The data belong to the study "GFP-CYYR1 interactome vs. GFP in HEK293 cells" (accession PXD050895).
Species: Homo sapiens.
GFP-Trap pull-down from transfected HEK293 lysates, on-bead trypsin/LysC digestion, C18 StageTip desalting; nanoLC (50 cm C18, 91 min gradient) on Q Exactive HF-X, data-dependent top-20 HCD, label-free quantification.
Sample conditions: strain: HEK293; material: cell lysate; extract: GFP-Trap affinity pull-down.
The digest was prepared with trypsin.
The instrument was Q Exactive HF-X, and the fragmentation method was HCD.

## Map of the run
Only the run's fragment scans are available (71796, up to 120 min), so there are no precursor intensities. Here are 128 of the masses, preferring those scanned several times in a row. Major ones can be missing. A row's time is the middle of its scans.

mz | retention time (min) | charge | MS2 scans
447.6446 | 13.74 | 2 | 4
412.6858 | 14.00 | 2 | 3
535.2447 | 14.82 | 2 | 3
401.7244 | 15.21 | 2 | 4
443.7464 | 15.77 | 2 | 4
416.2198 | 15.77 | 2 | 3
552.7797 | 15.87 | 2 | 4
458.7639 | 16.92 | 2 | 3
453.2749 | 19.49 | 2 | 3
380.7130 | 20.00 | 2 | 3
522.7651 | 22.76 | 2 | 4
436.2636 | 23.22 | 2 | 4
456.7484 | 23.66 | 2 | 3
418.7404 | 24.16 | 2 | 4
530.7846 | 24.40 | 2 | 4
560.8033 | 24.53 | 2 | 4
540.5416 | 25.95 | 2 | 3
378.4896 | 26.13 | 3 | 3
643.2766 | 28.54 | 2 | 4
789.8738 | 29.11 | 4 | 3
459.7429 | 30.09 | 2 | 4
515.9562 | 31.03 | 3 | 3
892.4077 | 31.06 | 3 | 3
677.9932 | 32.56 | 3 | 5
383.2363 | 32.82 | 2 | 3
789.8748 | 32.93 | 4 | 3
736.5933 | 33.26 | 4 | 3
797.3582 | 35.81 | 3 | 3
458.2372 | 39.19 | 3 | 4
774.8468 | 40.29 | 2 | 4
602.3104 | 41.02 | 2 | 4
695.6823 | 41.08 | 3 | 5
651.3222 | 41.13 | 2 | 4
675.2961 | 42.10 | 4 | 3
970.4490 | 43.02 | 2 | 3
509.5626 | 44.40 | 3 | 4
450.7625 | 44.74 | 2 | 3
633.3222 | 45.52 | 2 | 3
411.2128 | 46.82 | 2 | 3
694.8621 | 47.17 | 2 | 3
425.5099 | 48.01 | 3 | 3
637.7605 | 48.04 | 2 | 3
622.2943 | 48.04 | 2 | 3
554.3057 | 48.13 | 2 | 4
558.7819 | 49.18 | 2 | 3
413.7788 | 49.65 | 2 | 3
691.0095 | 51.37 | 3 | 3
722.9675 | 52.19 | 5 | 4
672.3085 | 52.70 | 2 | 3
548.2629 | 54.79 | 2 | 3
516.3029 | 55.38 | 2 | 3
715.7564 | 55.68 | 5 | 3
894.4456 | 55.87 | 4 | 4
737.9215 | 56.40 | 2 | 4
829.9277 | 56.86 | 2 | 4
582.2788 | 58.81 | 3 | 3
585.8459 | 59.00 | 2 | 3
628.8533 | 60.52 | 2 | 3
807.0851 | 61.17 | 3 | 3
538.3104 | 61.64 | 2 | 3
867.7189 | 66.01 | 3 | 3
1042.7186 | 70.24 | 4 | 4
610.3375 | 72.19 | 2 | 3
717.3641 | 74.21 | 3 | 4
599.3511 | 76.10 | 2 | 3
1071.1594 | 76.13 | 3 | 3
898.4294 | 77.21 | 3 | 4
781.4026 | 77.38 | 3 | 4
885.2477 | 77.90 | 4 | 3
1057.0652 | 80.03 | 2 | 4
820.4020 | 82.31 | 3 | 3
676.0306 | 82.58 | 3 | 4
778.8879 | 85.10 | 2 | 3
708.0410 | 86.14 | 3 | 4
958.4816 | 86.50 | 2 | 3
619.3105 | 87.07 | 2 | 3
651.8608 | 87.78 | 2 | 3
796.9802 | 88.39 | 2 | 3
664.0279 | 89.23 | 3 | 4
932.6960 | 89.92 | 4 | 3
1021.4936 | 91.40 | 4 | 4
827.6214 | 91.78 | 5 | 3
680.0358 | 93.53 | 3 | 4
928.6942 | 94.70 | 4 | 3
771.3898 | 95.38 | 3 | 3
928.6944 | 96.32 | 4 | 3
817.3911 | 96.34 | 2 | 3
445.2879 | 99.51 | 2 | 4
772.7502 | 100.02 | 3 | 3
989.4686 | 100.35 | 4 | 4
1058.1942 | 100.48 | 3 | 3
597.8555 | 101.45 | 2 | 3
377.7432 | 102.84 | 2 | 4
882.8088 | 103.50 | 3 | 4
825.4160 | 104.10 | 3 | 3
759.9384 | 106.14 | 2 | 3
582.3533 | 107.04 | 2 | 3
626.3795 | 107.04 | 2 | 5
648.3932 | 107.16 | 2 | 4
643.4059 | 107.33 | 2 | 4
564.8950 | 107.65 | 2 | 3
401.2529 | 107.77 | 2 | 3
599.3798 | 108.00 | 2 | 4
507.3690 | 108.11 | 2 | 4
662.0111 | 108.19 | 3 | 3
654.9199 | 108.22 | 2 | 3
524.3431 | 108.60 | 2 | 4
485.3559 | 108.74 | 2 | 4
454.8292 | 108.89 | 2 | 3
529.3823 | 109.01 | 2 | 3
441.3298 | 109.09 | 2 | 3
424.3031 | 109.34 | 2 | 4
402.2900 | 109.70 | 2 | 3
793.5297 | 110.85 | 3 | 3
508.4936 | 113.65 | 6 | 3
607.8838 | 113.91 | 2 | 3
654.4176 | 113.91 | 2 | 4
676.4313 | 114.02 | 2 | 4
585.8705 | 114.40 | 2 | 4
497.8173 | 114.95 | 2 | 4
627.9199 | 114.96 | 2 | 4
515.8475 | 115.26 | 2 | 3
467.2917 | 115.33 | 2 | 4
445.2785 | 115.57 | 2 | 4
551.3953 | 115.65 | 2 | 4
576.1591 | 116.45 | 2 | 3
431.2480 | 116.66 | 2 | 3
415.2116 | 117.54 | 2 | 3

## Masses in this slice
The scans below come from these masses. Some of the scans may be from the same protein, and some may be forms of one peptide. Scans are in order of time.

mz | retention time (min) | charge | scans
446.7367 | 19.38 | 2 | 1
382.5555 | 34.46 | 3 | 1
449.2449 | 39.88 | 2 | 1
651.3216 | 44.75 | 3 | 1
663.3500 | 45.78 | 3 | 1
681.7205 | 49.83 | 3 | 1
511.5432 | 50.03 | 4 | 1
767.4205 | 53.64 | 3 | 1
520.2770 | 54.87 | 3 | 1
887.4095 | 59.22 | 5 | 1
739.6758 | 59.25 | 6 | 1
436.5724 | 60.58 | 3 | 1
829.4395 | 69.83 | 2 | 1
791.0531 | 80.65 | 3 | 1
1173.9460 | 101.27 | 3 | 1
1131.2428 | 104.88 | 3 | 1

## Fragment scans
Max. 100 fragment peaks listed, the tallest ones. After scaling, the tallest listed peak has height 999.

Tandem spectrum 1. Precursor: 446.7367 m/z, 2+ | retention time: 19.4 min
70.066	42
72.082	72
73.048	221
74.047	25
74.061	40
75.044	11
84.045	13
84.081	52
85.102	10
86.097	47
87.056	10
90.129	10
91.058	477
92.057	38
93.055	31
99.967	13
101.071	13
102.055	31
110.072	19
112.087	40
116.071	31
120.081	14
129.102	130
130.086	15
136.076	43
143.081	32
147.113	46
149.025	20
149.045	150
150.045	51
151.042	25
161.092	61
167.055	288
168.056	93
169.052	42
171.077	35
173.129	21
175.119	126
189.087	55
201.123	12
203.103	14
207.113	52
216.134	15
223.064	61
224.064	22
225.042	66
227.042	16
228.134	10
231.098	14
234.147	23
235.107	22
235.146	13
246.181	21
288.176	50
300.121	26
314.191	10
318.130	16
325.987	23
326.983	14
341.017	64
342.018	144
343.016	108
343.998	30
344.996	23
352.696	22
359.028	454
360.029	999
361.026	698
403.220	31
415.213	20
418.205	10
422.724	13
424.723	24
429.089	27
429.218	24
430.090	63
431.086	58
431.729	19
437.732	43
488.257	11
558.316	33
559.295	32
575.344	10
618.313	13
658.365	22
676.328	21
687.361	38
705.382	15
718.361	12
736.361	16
Fragment assignments: 175.119 [y1 +R], 575.344 [y4 +LMR], 288.176 [y4^2], 352.696 [y5^2 +E], 403.220 [y6^2 +T], 189.087 [b2 +ST], 318.130 [b3 +E], 718.361 [b6 +LMR], 314.191 [y2-NH3], 558.316 [y4-NH3], 687.361 [y5-NH3], 171.077 [b2-H2O], 300.121 [b3-H2O], 161.092 [a2], 437.732 [p-H2O^2], 74.061 [immonium T], 84.045 [immonium E-H2O], 86.097 [immonium L/I], 102.055 [immonium E], 112.087 [immonium R-NH3]
Rank 1: STELMRR 0.85
Protein: Thymidine kinase, cytosolic (TK1, P04183)

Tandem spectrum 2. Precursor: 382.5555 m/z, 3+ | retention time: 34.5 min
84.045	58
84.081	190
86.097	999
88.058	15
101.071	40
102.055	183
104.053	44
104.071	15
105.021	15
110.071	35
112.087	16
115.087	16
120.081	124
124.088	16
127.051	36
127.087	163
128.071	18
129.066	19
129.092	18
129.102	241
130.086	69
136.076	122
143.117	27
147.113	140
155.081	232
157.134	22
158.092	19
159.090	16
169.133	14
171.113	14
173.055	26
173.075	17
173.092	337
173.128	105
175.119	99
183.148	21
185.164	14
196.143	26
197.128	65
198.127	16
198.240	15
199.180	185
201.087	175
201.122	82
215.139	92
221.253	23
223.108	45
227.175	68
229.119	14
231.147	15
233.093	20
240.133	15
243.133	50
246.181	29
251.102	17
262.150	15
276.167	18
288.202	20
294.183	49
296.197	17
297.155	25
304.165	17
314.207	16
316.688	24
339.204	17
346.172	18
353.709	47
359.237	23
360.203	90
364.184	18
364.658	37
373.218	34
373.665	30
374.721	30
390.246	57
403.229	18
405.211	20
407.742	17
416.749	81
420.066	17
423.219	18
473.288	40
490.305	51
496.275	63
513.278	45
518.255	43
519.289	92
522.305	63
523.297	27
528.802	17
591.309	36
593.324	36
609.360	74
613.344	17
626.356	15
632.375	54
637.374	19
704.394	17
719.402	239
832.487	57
Fragment assignments: 147.113 [y1 +K], 390.246 [y3 +SR], 519.289 [y4 +E], 632.375 [y5 +L], 316.688 [y5^2], 719.402 [y6 +S], 360.203 [y6^2], 832.487 [y7 +L], 416.749 [y7^2], 473.288 [y8^2 +I], 201.087 [b2 +AE], 129.102 [y1-H2O], 130.086 [y1-NH3], 373.218 [y3-NH3], 407.742 [y7-H2O^2], 528.802 [y9-H2O^2], 496.275 [b5-H2O], 609.360 [b6-H2O], 173.092 [a2], 173.128 [LS-CO internal], 199.180 [IL-CO internal], 201.122 [LS internal], 215.139 [EI-CO internal], 227.175 [IL internal], 243.133 [EI internal], 296.197 [ILS-H2O internal], 314.207 [ILS internal], 84.045 [immonium E-H2O], 84.081 [immonium K-NH3], 86.097 [immonium L/I], 102.055 [immonium E], 112.087 [immonium R-NH3]
Rank 1: AEILSLESRK 0.99
Protein: RING finger protein 214 (RNF214, Q8ND24)

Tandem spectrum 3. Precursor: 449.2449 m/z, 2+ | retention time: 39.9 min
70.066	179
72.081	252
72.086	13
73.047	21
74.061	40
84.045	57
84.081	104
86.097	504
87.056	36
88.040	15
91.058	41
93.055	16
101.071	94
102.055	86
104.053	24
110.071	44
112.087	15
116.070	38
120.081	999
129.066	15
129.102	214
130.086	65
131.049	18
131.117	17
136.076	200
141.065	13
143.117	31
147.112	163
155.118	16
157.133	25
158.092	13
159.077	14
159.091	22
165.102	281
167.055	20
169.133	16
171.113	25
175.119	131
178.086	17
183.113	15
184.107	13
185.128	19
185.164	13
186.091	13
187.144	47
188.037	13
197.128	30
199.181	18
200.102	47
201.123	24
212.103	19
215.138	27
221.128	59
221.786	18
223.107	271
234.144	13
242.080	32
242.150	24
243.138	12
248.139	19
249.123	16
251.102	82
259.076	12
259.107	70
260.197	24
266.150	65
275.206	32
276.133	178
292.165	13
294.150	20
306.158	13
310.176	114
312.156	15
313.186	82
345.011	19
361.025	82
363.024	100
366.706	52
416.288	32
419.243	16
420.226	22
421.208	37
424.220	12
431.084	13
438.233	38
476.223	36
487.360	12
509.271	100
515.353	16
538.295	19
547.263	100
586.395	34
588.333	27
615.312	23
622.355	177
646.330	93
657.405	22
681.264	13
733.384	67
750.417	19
Fragment assignments: 147.112 [y1 +K], 310.176 [y2 +Y], 438.233 [y3 +Q], 509.271 [y4 +A], 622.355 [y5 +I], 750.417 [y6 +Q], 276.133 [b2 +FQ], 129.102 [y1-H2O], 130.086 [y1-NH3], 292.165 [y2-H2O], 420.226 [y3-H2O], 421.208 [y3-NH3], 733.384 [y6-NH3], 259.107 [b2-NH3], 248.139 [a2], 157.133 [IA-CO internal], 185.128 [IA internal], 200.102 [AQ internal], 242.150 [QI internal], 313.186 [QIA internal], 84.045 [immonium Q-NH3], 84.081 [immonium K-NH3], 86.097 [immonium L/I], 101.071 [immonium Q], 120.081 [immonium F], 136.076 [immonium Y]
Rank 1: FQIAQYK 0.99
Protein: Thymidine kinase, cytosolic (TK1, P04183)

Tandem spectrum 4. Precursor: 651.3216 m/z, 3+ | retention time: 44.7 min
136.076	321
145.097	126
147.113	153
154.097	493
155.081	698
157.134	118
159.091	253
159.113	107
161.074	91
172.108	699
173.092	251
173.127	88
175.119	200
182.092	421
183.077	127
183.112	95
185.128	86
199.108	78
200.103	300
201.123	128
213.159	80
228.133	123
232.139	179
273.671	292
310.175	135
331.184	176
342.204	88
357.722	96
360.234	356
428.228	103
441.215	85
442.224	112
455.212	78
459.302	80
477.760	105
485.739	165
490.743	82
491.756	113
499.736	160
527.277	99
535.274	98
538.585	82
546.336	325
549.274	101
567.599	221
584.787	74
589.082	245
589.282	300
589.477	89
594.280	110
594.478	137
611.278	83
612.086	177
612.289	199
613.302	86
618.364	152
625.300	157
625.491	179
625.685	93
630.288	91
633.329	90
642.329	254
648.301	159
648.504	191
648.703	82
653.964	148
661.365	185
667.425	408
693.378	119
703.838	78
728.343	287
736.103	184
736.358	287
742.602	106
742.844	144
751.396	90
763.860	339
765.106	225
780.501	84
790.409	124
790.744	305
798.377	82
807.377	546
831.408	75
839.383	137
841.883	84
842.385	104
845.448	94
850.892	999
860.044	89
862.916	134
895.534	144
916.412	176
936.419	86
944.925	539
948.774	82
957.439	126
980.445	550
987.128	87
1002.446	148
Fragment assignments: 147.113 [y1 +K], 173.127 [y3^2 +VV], 751.396 [y7], 862.916 [y16^2], 228.133 [b2 +LN], 159.091 [immonium W]
Rank 1: LNSGGRWDSEVM[+15.9949]ASTVVK 0.60
Protein: NAD(P)H-hydrate epimerase (NAXE, Q8NCW5), if the peptide is right

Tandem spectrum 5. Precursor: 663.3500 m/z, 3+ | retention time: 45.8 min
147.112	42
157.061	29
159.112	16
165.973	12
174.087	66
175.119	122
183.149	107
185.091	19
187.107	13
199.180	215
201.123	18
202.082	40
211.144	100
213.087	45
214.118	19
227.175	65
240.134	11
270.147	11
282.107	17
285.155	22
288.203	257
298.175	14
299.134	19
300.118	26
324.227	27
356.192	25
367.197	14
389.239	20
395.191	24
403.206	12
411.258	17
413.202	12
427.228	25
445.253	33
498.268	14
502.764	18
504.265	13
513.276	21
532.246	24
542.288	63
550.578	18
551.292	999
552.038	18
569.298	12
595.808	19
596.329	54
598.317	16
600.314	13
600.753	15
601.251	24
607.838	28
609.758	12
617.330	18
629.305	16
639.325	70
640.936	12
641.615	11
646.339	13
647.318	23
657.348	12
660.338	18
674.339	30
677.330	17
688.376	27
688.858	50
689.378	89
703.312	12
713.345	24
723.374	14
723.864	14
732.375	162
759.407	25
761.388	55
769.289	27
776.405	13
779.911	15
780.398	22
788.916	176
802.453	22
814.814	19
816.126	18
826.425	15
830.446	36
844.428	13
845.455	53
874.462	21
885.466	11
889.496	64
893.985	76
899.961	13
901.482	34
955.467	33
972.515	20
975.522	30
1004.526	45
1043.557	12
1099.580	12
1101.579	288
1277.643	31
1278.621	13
Fragment assignments: 175.119 [y1 +R], 403.206 [y3 +NN], 532.246 [y4 +E], 660.338 [y5 +K], 761.388 [y6 +T], 975.522 [y8 +TI], 595.808 [y10^2 +SQ], 1277.643 [y11 +S], 639.325 [y11^2], 688.858 [y12^2 +V], 732.375 [y13^2 +S], 788.916 [y14^2 +L], 845.455 [y15^2 +L], 893.985 [y16^2 +P], 596.329 [y16^3], 202.082 [b2 +NS], 299.134 [b3 +P], 885.466 [b9], 723.374 [y13-H2O^2], 723.864 [y13-NH3^2], 779.911 [y14-H2O^2], 780.398 [y14-NH3^2], 282.107 [b3-NH3], 395.191 [b4-NH3], 174.087 [a2], 657.348 [p-H2O^3], 298.175 [SPL internal], 324.227 [PLL internal], 411.258 [SPLL internal]
Rank 1: NSPLLSVSSQTITKENNR 0.99
Protein: RING finger protein 214 (RNF214, Q8ND24)

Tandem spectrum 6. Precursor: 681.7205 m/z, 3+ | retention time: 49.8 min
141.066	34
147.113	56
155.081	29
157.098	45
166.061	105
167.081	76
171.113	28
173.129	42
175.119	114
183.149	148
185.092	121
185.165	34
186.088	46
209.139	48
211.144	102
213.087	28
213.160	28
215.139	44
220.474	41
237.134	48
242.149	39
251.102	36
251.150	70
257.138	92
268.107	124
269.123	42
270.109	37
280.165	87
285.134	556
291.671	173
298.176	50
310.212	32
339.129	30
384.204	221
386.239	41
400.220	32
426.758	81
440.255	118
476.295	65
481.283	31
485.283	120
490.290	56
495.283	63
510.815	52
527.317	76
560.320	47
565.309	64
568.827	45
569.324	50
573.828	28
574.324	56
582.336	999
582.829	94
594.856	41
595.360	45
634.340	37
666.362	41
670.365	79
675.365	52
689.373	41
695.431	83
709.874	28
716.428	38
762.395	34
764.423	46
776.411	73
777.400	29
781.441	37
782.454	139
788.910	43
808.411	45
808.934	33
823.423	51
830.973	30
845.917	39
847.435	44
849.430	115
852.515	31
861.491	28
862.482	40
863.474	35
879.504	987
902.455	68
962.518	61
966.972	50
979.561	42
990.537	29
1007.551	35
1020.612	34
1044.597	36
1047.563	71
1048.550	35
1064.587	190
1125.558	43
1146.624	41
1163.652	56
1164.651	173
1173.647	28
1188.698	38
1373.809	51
Fragment assignments: 175.119 [y1 +R], 485.283 [y5], 582.336 [y6 +P], 291.671 [y6^2], 695.431 [y7 +I], 782.454 [y8 +S], 879.504 [y9 +P], 440.255 [y9^2], 1007.551 [y10 +Q], 1064.587 [y11 +G], 1163.652 [y12 +V], 1373.809 [y14 +PI], 285.134 [b2 +FH], 384.204 [b3 +V], 569.324 [b5 +GK], 670.365 [b6 +T], 979.561 [b9 +PIV], 490.290 [b9^2], 1164.651 [b11 +GQ], 582.829 [b11^2], 565.309 [y6-NH3], 861.491 [y9-H2O], 990.537 [y10-NH3], 495.283 [y10-H2O^2], 1047.563 [y11-NH3], 862.482 [b8-H2O], 863.474 [b8-NH3], 481.283 [b9-H2O^2], 1146.624 [b11-H2O], 573.828 [b11-H2O^2], 574.324 [b11-NH3^2], 666.362 [b13-NH3^2], 257.138 [a2], 155.081 [PG internal], 157.098 [VG internal], 167.081 [PS-H2O internal], 183.149 [PI-CO internal], 185.092 [PS internal], 185.165 [IV-CO internal], 186.088 [GQ internal], 209.139 [HV-CO internal], 211.144 [PI internal], 213.160 [IV internal], 237.134 [HV internal], 280.165 [PSI-H2O internal], 298.176 [PSI internal], 310.212 [PIV internal], 386.239 [VGKT internal]
Rank 1: FHVGKTPIVGQPSIPGGPVR 0.99
Protein: Alpha-2-HS-glycoprotein (AHSG, P12763, Bos taurus), a common contaminant

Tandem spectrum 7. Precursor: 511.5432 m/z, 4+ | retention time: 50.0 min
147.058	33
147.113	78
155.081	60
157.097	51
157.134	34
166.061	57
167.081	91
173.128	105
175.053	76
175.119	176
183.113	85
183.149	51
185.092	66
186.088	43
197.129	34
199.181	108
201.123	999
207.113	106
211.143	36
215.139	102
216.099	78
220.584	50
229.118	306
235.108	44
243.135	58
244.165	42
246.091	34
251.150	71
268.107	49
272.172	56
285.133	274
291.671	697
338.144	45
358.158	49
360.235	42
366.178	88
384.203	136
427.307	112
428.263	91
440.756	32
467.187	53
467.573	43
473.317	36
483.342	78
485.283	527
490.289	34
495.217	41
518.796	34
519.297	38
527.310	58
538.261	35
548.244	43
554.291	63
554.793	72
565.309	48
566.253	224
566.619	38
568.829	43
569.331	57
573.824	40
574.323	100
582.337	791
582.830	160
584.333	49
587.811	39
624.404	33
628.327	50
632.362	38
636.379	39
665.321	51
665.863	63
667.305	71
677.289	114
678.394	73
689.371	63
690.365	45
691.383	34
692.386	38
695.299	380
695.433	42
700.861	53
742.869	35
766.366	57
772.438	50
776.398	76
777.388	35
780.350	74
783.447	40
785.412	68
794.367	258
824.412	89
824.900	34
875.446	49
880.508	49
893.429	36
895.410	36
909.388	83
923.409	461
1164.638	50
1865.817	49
The same neutral mass as scan 6, in a different charge state and at about the same time. The peaks in common include scan 6's b2, b3, b9^2, b11^2, y1, y5, y6 and y6^2.
Fragment assignments: 175.119 [y1 +R], 428.263 [y4 +GPV], 485.283 [y5 +G], 582.337 [y6 +P], 291.671 [y6^2], 285.133 [b2 +FH], 384.203 [b3 +V], 880.508 [b8], 440.756 [b8^2], 490.289 [b9^2 +V], 518.796 [b10^2 +G], 582.830 [b11^2 +Q], 565.309 [y6-NH3], 678.394 [y7-NH3], 573.824 [b11-H2O^2], 574.323 [b11-NH3^2], 665.863 [b13-H2O^2], 519.297 [b10^2 iso1]
Rank 1: FHVGKTPIVGQPSIPGGPVR 0.99
Protein: Alpha-2-HS-glycoprotein (AHSG, P12763, Bos taurus), a common contaminant

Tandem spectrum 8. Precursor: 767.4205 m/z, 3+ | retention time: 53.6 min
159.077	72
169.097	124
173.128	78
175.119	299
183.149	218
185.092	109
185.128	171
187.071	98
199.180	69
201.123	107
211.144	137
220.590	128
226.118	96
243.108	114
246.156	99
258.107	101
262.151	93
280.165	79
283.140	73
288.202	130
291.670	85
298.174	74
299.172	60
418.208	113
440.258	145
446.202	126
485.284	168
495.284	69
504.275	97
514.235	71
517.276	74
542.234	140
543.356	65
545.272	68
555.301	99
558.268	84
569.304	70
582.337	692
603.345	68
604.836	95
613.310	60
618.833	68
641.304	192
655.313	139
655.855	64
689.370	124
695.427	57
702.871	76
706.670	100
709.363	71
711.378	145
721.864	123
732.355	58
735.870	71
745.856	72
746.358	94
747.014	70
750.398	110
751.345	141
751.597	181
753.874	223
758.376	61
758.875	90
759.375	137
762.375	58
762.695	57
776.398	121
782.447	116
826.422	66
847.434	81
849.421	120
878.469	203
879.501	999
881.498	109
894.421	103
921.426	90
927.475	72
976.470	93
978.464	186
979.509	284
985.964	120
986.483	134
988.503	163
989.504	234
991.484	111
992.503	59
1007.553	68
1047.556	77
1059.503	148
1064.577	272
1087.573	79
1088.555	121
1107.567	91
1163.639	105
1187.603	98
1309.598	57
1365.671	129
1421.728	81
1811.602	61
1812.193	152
Against scan 7, the neutral mass is about 257.10 Da heavier. Shared peaks include scan 7's y1, y5, y6 and y6^2. Moved by the same mass, divided by the ion's charge: that scan's b2 to 542.234 (b5 here), b3 to 641.304 (b6 here), b8^2 to 569.304 (b11^2 here), b9^2 to 618.833 (b12^2 here), b11^2 to 711.378 (b14^2 here).
Fragment assignments: 175.119 [y1 +R], 485.284 [y5], 582.337 [y6 +P], 291.670 [y6^2], 695.427 [y7 +I], 782.447 [y8 +S], 879.501 [y9 +P], 440.258 [y9^2], 1007.553 [y10 +Q], 1064.577 [y11 +G], 1163.639 [y12 +V], 187.071 [b2 +GE], 258.107 [b3 +A], 542.234 [b5 +FH], 641.304 [b6 +V], 826.422 [b8 +GK], 927.475 [b9 +T], 569.304 [b11^2 +PI], 618.833 [b12^2 +V], 1421.728 [b14 +GQ], 711.378 [b14^2], 495.284 [y10-H2O^2], 1047.556 [y11-NH3], 702.871 [b14-NH3^2], 159.077 [a2], 514.235 [a5], 613.310 [a6], 280.165 [PSI-H2O internal], 283.140 [GQP internal], 298.174 [PSI internal]
Rank 1: GEAFHVGKTPIVGQPSIPGGPVR 0.99
Protein: Alpha-2-HS-glycoprotein (AHSG, P12763, Bos taurus), a common contaminant

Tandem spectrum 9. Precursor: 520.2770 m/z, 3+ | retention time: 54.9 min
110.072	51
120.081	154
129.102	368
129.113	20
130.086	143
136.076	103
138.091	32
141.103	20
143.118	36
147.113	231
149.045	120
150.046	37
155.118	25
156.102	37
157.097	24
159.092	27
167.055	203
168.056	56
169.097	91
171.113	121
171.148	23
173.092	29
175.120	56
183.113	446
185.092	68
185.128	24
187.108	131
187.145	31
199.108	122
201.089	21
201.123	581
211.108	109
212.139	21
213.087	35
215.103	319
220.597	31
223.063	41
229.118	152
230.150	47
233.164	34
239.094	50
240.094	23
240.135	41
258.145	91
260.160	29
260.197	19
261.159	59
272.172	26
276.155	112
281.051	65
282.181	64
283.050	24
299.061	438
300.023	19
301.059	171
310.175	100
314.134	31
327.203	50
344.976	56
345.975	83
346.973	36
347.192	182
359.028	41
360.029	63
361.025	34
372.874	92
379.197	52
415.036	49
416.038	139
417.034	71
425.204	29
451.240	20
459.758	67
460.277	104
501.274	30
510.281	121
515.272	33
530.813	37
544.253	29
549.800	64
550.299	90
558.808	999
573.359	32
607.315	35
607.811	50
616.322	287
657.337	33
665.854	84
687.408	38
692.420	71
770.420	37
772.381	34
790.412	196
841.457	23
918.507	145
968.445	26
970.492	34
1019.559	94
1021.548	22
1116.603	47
Fragment assignments: 147.113 [y1 +K], 276.155 [y2 +E], 347.192 [y3 +A], 460.277 [y4 +L], 573.359 [y5 +L], 687.408 [y6 +N], 790.412 [y7 +C], 918.507 [y8 +K], 459.758 [y8^2], 1019.559 [y9 +T], 510.281 [y9^2], 1116.603 [y10 +P], 558.808 [y10^2], 616.322 [y11^2 +D], 665.854 [y12^2 +V], 229.118 [b2 +EV], 129.102 [y1-H2O], 130.086 [y1-NH3], 258.145 [y2-H2O], 451.240 [y8-NH3^2], 501.274 [y9-H2O^2], 549.800 [y10-H2O^2], 550.299 [y10-NH3^2], 607.315 [y11-H2O^2], 607.811 [y11-NH3^2], 657.337 [y12-NH3^2], 211.108 [b2-H2O], 310.175 [b3-H2O], 425.204 [b4-H2O], 968.445 [b9-H2O], 201.123 [a2], 171.113 [PT-CO internal], 173.092 [AE-CO internal], 185.092 [DP-CO internal], 185.128 [LA internal], 187.108 [VD-CO internal], 199.108 [PT internal], 201.089 [AE internal], 212.139 [TK-H2O internal], 213.087 [DP internal], 215.103 [VD internal], 230.150 [TK internal], 314.134 [DPT internal], 327.203 [PTK internal], 544.253 [PTKCN internal]
Rank 1: EVVDPTKCNLLAEK 0.99
Protein: Alpha-2-HS-glycoprotein (AHSG, P12763, Bos taurus), a common contaminant

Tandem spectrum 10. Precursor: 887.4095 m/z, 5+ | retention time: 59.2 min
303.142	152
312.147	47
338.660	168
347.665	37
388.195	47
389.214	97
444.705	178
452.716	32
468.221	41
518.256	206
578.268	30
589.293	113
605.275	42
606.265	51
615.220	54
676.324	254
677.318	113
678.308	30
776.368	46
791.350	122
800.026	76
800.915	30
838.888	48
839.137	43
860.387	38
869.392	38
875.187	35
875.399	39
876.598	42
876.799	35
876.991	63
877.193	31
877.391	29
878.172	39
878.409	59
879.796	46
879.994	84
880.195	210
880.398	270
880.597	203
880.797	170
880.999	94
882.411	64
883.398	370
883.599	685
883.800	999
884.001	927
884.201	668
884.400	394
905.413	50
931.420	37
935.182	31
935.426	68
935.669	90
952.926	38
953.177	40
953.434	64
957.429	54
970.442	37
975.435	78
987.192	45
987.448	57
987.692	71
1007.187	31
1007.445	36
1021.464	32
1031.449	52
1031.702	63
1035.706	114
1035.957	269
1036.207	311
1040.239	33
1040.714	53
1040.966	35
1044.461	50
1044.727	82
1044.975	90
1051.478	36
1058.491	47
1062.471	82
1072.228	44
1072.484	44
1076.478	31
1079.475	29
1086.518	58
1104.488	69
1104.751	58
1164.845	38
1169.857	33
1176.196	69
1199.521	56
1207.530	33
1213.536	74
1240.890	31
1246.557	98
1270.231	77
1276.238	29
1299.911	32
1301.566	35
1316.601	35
Fragment assignments: 389.214 [y3 +DVR], 518.256 [y4 +E], 589.293 [y5 +A], 676.324 [y6 +S], 791.350 [y7 +D], 444.705 [y8^2 +P], 975.435 [y9 +S], 1062.471 [y10 +S], 1316.601 [y36^3], 312.147 [b5^2], 347.665 [b6^2 +A], 957.429 [y9-H2O], 1044.461 [y10-H2O], 468.221 [b4-H2O], 605.275 [b5-H2O], 606.265 [b5-NH3], 303.142 [b5-H2O^2], 776.368 [b7-NH3], 388.195 [b7-H2O^2], 905.413 [b8-NH3], 452.716 [b8-H2O^2], 1076.478 [b10-H2O], 883.800 [p-H2O^5], 884.001 [p-NH3^5], 615.220 [PDSAED internal], 884.201 [p-NH3^5 iso1], 884.400 [p-NH3^5 iso2]
Rank 1: QQTQHAVEGDCDIHVLKQDGQFSVLFTKCDSSPDSAEDVR 0.90
Protein: Alpha-2-HS-glycoprotein (AHSG, P12763, Bos taurus), a common contaminant

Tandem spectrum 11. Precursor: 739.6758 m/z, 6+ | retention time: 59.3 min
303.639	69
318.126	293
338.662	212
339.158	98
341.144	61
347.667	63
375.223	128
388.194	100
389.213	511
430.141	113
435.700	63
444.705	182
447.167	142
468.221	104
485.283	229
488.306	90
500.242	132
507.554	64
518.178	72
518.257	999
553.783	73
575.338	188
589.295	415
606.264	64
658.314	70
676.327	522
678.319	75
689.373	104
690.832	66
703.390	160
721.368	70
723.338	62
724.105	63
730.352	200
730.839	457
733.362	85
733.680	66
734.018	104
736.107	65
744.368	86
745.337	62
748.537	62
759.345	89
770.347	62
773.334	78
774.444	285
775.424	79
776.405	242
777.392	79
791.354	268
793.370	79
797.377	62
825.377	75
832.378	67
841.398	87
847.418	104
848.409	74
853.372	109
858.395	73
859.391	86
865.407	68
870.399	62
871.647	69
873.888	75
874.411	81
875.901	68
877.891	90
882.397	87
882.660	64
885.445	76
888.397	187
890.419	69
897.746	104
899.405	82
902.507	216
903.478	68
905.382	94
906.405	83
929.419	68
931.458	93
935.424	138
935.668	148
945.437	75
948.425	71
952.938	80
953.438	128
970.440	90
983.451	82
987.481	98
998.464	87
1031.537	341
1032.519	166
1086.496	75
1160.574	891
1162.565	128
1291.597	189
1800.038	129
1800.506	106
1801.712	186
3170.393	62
The same neutral mass as scan 10, at another charge and at about the same time. The peaks in common include scan 10's b6^2, y3, y4, y5, y6, y7 and y8^2.
Fragment assignments: 389.213 [y3 +DVR], 518.257 [y4 +E], 589.295 [y5 +A], 676.327 [y6 +S], 338.662 [y6^2], 791.354 [y7 +D], 888.397 [y8 +P], 444.705 [y8^2], 347.667 [b6^2], 500.242 [y4-H2O], 658.314 [y6-H2O], 773.334 [y7-H2O], 870.399 [y8-H2O], 435.700 [y8-H2O^2], 341.144 [b3-NH3], 468.221 [b4-H2O], 606.264 [b5-NH3], 303.639 [b5-NH3^2], 339.158 [b6-NH3^2], 388.194 [b7-H2O^2]
Rank 1: QQTQHAVEGDCDIHVLKQDGQFSVLFTKCDSSPDSAEDVR 0.60
Protein: Alpha-2-HS-glycoprotein (AHSG, P12763, Bos taurus), a common contaminant, if the peptide is right

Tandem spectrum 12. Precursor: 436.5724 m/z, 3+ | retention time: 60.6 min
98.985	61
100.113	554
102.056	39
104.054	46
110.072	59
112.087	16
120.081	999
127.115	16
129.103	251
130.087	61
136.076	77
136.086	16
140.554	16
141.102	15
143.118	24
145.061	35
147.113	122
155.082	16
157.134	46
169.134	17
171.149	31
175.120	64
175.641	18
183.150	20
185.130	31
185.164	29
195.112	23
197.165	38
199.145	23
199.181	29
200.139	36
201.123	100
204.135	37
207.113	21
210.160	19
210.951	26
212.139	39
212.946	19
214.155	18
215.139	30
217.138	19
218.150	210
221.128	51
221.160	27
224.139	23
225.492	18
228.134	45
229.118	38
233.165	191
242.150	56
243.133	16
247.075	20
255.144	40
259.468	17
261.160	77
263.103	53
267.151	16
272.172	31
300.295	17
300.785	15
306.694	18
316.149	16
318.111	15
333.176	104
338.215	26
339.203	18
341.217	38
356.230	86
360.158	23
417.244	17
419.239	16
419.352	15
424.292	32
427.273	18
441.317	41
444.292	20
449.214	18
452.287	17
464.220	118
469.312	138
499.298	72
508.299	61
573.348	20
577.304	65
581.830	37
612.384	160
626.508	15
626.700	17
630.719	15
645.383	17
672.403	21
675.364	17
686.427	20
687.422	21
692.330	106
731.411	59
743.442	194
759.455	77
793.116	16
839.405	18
Fragment assignments: 147.113 [y1 +K], 218.150 [y2 +A], 333.176 [y3 +D], 464.220 [y4 +M], 577.304 [y5 +L], 692.330 [y6 +D], 839.405 [y7 +F], 356.230 [b3 +KVQ], 469.312 [b4 +I], 731.411 [b6 +FD], 129.103 [y1-H2O], 130.087 [y1-NH3], 200.139 [y2-H2O], 201.123 [y2-NH3], 316.149 [y3-NH3], 210.160 [b2-H2O], 338.215 [b3-H2O], 339.203 [b3-NH3], 452.287 [b4-NH3], 441.317 [a4], 318.111 [MDA internal], 341.217 [VQI internal], 360.158 [DLM internal], 104.054 [immonium M], 120.081 [immonium F]
Rank 1: KVQIFDLMDAK 0.99
Protein: Serine/threonine-protein kinase Nek7 (NEK7, Q8TDX7)

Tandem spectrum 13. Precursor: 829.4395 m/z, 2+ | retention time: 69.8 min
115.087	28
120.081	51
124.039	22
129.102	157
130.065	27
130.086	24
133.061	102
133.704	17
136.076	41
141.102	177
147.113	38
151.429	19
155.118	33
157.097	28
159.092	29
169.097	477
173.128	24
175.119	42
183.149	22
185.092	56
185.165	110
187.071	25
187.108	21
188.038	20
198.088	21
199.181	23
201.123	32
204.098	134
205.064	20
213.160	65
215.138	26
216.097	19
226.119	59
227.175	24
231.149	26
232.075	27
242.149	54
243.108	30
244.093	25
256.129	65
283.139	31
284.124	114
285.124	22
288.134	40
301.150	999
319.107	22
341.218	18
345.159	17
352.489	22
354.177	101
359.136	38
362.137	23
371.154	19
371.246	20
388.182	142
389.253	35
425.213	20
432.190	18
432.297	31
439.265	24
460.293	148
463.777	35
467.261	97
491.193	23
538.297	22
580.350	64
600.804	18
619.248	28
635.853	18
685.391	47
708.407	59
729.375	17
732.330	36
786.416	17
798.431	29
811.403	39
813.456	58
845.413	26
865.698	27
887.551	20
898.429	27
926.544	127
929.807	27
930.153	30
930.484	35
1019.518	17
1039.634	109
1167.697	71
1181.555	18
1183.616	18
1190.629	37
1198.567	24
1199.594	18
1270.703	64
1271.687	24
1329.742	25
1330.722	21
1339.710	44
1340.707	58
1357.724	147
Fragment assignments: 133.061 [y1 +N], 204.098 [y2 +A], 301.150 [y3 +P], 388.182 [y4 +S], 491.193 [y5 +C], 619.248 [y6 +Q], 732.330 [y7 +L], 845.413 [y8 +I], 1198.567 [y11 +PQQ], 389.253 [b3 +KLF], 460.293 [b4 +A], 685.391 [b6 +PQ], 813.456 [b7 +Q], 926.544 [b8 +I], 463.777 [b8^2], 1039.634 [b9 +L], 1167.697 [b10 +Q], 1270.703 [b11 +C], 635.853 [b11^2], 1357.724 [b12 +S], 187.071 [y2-NH3], 283.139 [y3-H2O], 284.124 [y3-NH3], 371.154 [y4-NH3], 1181.555 [y11-NH3], 371.246 [b3-H2O], 1339.710 [b12-H2O], 1340.707 [b12-NH3], 432.297 [a4], 1329.742 [a12], 141.102 [AP-CO internal], 157.097 [SP-CO internal], 169.097 [AP internal], 185.092 [SP internal], 199.181 [IL-CO internal], 226.119 [PQ internal], 227.175 [IL internal], 232.075 [QC internal], 242.149 [QI internal], 256.129 [SPA internal], 319.107 [QCS internal], 345.159 [LQC internal], 354.177 [PQQ internal], 359.136 [CSPA internal], 425.213 [APQQ internal], 432.190 [LQCS internal], 467.261 [PQQI internal], 708.407 [PQQILQ internal], 120.081 [immonium F]
Rank 1: KLFAPQQILQCSPAN 0.99
Protein: Thymidine kinase, cytosolic (TK1, P04183)

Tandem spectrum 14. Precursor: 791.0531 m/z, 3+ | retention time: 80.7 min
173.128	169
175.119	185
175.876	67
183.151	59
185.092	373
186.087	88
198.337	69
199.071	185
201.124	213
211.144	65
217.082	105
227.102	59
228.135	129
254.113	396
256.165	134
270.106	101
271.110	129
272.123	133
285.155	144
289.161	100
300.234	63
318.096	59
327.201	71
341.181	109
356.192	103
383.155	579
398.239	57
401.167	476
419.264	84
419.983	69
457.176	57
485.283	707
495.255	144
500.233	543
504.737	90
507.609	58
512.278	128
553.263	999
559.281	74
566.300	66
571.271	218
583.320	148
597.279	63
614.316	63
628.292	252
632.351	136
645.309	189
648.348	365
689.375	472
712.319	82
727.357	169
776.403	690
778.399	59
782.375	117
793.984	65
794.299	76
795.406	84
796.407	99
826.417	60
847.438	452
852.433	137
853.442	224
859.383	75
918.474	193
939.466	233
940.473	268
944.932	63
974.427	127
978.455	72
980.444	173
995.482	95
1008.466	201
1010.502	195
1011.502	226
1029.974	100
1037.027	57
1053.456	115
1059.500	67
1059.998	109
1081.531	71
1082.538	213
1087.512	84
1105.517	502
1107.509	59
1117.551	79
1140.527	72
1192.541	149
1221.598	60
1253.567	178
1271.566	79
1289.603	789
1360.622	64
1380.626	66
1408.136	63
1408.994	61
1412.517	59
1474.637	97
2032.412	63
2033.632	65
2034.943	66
Fragment assignments: 782.375 [y8], 1008.466 [y10 +PE], 504.737 [y10^2], 1105.517 [y11 +P], 553.263 [y11^2], 1192.541 [y12 +S], 1289.603 [y13 +P], 645.309 [y13^2], 185.092 [b2 +[+42.0106]-AA], 272.123 [b3 +S], 401.167 [b4 +E], 500.233 [b5 +V], 571.271 [b6 +A], 628.292 [b7 +G], 727.357 [b8 +V], 1011.502 [b11 +VAN], 1082.538 [b12 +A], 1087.512 [y11-H2O], 254.113 [b3-H2O], 383.155 [b4-H2O], 173.128 [SL-CO internal], 186.087 [AN internal], 199.071 [SE-H2O internal], 201.124 [SL internal], 217.082 [SE internal], 227.102 [PE internal], 228.135 [VAG internal], 256.165 [GVV internal], 285.155 [VAN internal], 327.201 [VAGV internal], 356.192 [VANA internal]
Rank 1: [+42.0106]-AASEVAGVVANAPSPPESSSLCASK 0.98
Protein: RING finger protein 214 (RNF214, Q8ND24)

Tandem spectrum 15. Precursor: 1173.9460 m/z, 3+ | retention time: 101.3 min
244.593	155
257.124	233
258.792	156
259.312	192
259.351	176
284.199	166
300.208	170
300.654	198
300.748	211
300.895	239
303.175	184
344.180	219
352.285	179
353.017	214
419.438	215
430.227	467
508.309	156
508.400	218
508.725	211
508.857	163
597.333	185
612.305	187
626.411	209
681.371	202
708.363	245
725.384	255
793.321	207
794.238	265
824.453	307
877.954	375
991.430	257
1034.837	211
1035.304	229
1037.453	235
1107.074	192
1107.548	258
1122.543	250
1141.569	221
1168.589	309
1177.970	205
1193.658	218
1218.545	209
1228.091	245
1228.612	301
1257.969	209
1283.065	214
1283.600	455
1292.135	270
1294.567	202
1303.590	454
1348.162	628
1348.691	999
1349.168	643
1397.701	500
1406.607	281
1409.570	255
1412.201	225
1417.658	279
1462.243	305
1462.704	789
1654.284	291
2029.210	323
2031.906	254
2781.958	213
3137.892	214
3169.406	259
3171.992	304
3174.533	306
Fragment assignments: 303.175 [y2 +QR], 991.430 [y8], 1303.590 [y11 +AQL], 877.954 [y15^2], 1348.162 [y23^2], 1397.701 [y24^2 +V], 284.199 [b3 +LVA], 597.333 [b6 +GQQ], 725.384 [b7 +Q], 824.453 [b8 +V], 1193.658 [b11 +LQQ], 708.363 [b7-NH3]
Rank 1: LVAGQQQVLQQLAEEEPKLLAQLAQECQEQR isolated at M+1 0.90
Protein: 1-phosphatidylinositol 4,5-bisphosphate phosphodiesterase beta-3 (PLCB3, Q01970)

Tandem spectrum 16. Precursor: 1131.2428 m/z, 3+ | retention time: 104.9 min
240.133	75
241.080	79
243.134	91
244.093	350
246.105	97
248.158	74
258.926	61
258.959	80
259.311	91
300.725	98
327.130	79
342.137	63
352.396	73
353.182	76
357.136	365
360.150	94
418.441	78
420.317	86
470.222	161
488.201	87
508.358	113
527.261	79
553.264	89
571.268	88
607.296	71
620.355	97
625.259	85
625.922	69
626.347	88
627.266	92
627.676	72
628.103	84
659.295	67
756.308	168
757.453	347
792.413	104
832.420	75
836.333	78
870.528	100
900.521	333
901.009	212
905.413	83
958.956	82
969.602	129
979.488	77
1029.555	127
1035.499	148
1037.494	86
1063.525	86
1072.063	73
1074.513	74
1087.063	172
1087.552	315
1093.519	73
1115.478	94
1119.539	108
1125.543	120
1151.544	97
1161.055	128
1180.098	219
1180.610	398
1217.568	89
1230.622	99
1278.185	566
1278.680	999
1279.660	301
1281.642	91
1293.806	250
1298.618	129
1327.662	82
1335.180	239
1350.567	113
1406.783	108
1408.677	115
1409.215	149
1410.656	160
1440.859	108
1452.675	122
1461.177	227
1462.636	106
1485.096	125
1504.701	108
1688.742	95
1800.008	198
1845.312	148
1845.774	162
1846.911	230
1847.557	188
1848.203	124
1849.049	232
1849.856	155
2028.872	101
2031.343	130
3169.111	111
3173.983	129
Fragment assignments: 757.453 [y7], 870.528 [y8 +L], 969.602 [y9 +V], 1293.806 [y12 +PKV], 1440.859 [y13 +F], 1800.008 [y16 +PFD], 900.521 [y16^2], 1029.555 [y18^2 +EE], 1087.063 [y19^2 +D], 1180.098 [y20^2 +W], 1278.185 [y22^2 +PV], 1335.180 [y23^2 +N], 488.201 [b5], 836.333 [b8 +SFN], 1462.636 [b13], 1688.742 [b15 +EP], 357.136 [b4-NH3], 360.150 [PFD internal], 627.266 [PVWDE internal], 756.308 [PVWDEE internal], 1180.610 [y20^2 iso1], 1278.680 [y22^2 iso1]
Rank 1: TSQGNSFNPVWDEEPFDFPKVVLPTLASLR isolated at M+1 0.90
Protein: 1-phosphatidylinositol 4,5-bisphosphate phosphodiesterase beta-3 (PLCB3, Q01970)

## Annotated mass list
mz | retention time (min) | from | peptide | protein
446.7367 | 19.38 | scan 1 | STELMRR | TK1
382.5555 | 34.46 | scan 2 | AEILSLESRK | RNF214
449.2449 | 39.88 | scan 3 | FQIAQYK | TK1
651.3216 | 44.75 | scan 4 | LNSGGRWDSEVM[+15.9949]ASTVVK (uncertain) | NAXE, if the peptide is right
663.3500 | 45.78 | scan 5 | NSPLLSVSSQTITKENNR | RNF214
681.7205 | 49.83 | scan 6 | FHVGKTPIVGQPSIPGGPVR | AHSG of Bos taurus, a contaminant
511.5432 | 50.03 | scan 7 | FHVGKTPIVGQPSIPGGPVR | AHSG of Bos taurus, a contaminant
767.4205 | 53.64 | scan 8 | GEAFHVGKTPIVGQPSIPGGPVR | AHSG of Bos taurus, a contaminant
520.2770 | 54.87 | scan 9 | EVVDPTKCNLLAEK | AHSG of Bos taurus, a contaminant
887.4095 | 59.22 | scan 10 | QQTQHAVEGDCDIHVLKQDGQFSVLFTKCDSSPDSAEDVR | AHSG of Bos taurus, a contaminant
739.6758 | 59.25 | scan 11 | QQTQHAVEGDCDIHVLKQDGQFSVLFTKCDSSPDSAEDVR (uncertain) | AHSG of Bos taurus, a contaminant, if the peptide is right
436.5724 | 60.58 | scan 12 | KVQIFDLMDAK | NEK7
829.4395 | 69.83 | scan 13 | KLFAPQQILQCSPAN | TK1
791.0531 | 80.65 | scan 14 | [+42.0106]-AASEVAGVVANAPSPPESSSLCASK | RNF214
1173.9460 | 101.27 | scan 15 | LVAGQQQVLQQLAEEEPKLLAQLAQECQEQR isolated at M+1 | PLCB3
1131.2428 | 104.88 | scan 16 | TSQGNSFNPVWDEEPFDFPKVVLPTLASLR isolated at M+1 | PLCB3

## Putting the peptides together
- Scans 1, 3 and 13: 3 peptides of Thymidine kinase, cytosolic (TK1, P04183). These scans cover residues 33-39, 43-49 and 220-234 of its 234 residues.
- Scans 2, 5 and 14: 3 peptides of RING finger protein 214 (RNF214, Q8ND24). These scans cover residues 2-26, 46-63 and 351-360 of its 703 residues.
- Scans 6, 7, 8, 9 and 10: 4 peptides of Alpha-2-HS-glycoprotein (AHSG, P12763, Bos taurus), a common contaminant. These scans cover residues 104-143, 212-225 and 326-348 of its 359 residues. Scan 11 may belong here too.
- Scans 15 and 16: 2 peptides of 1-phosphatidylinositol 4,5-bisphosphate phosphodiesterase beta-3 (PLCB3, Q01970). These scans cover residues 766-795 and 1150-1180 of its 1234 residues.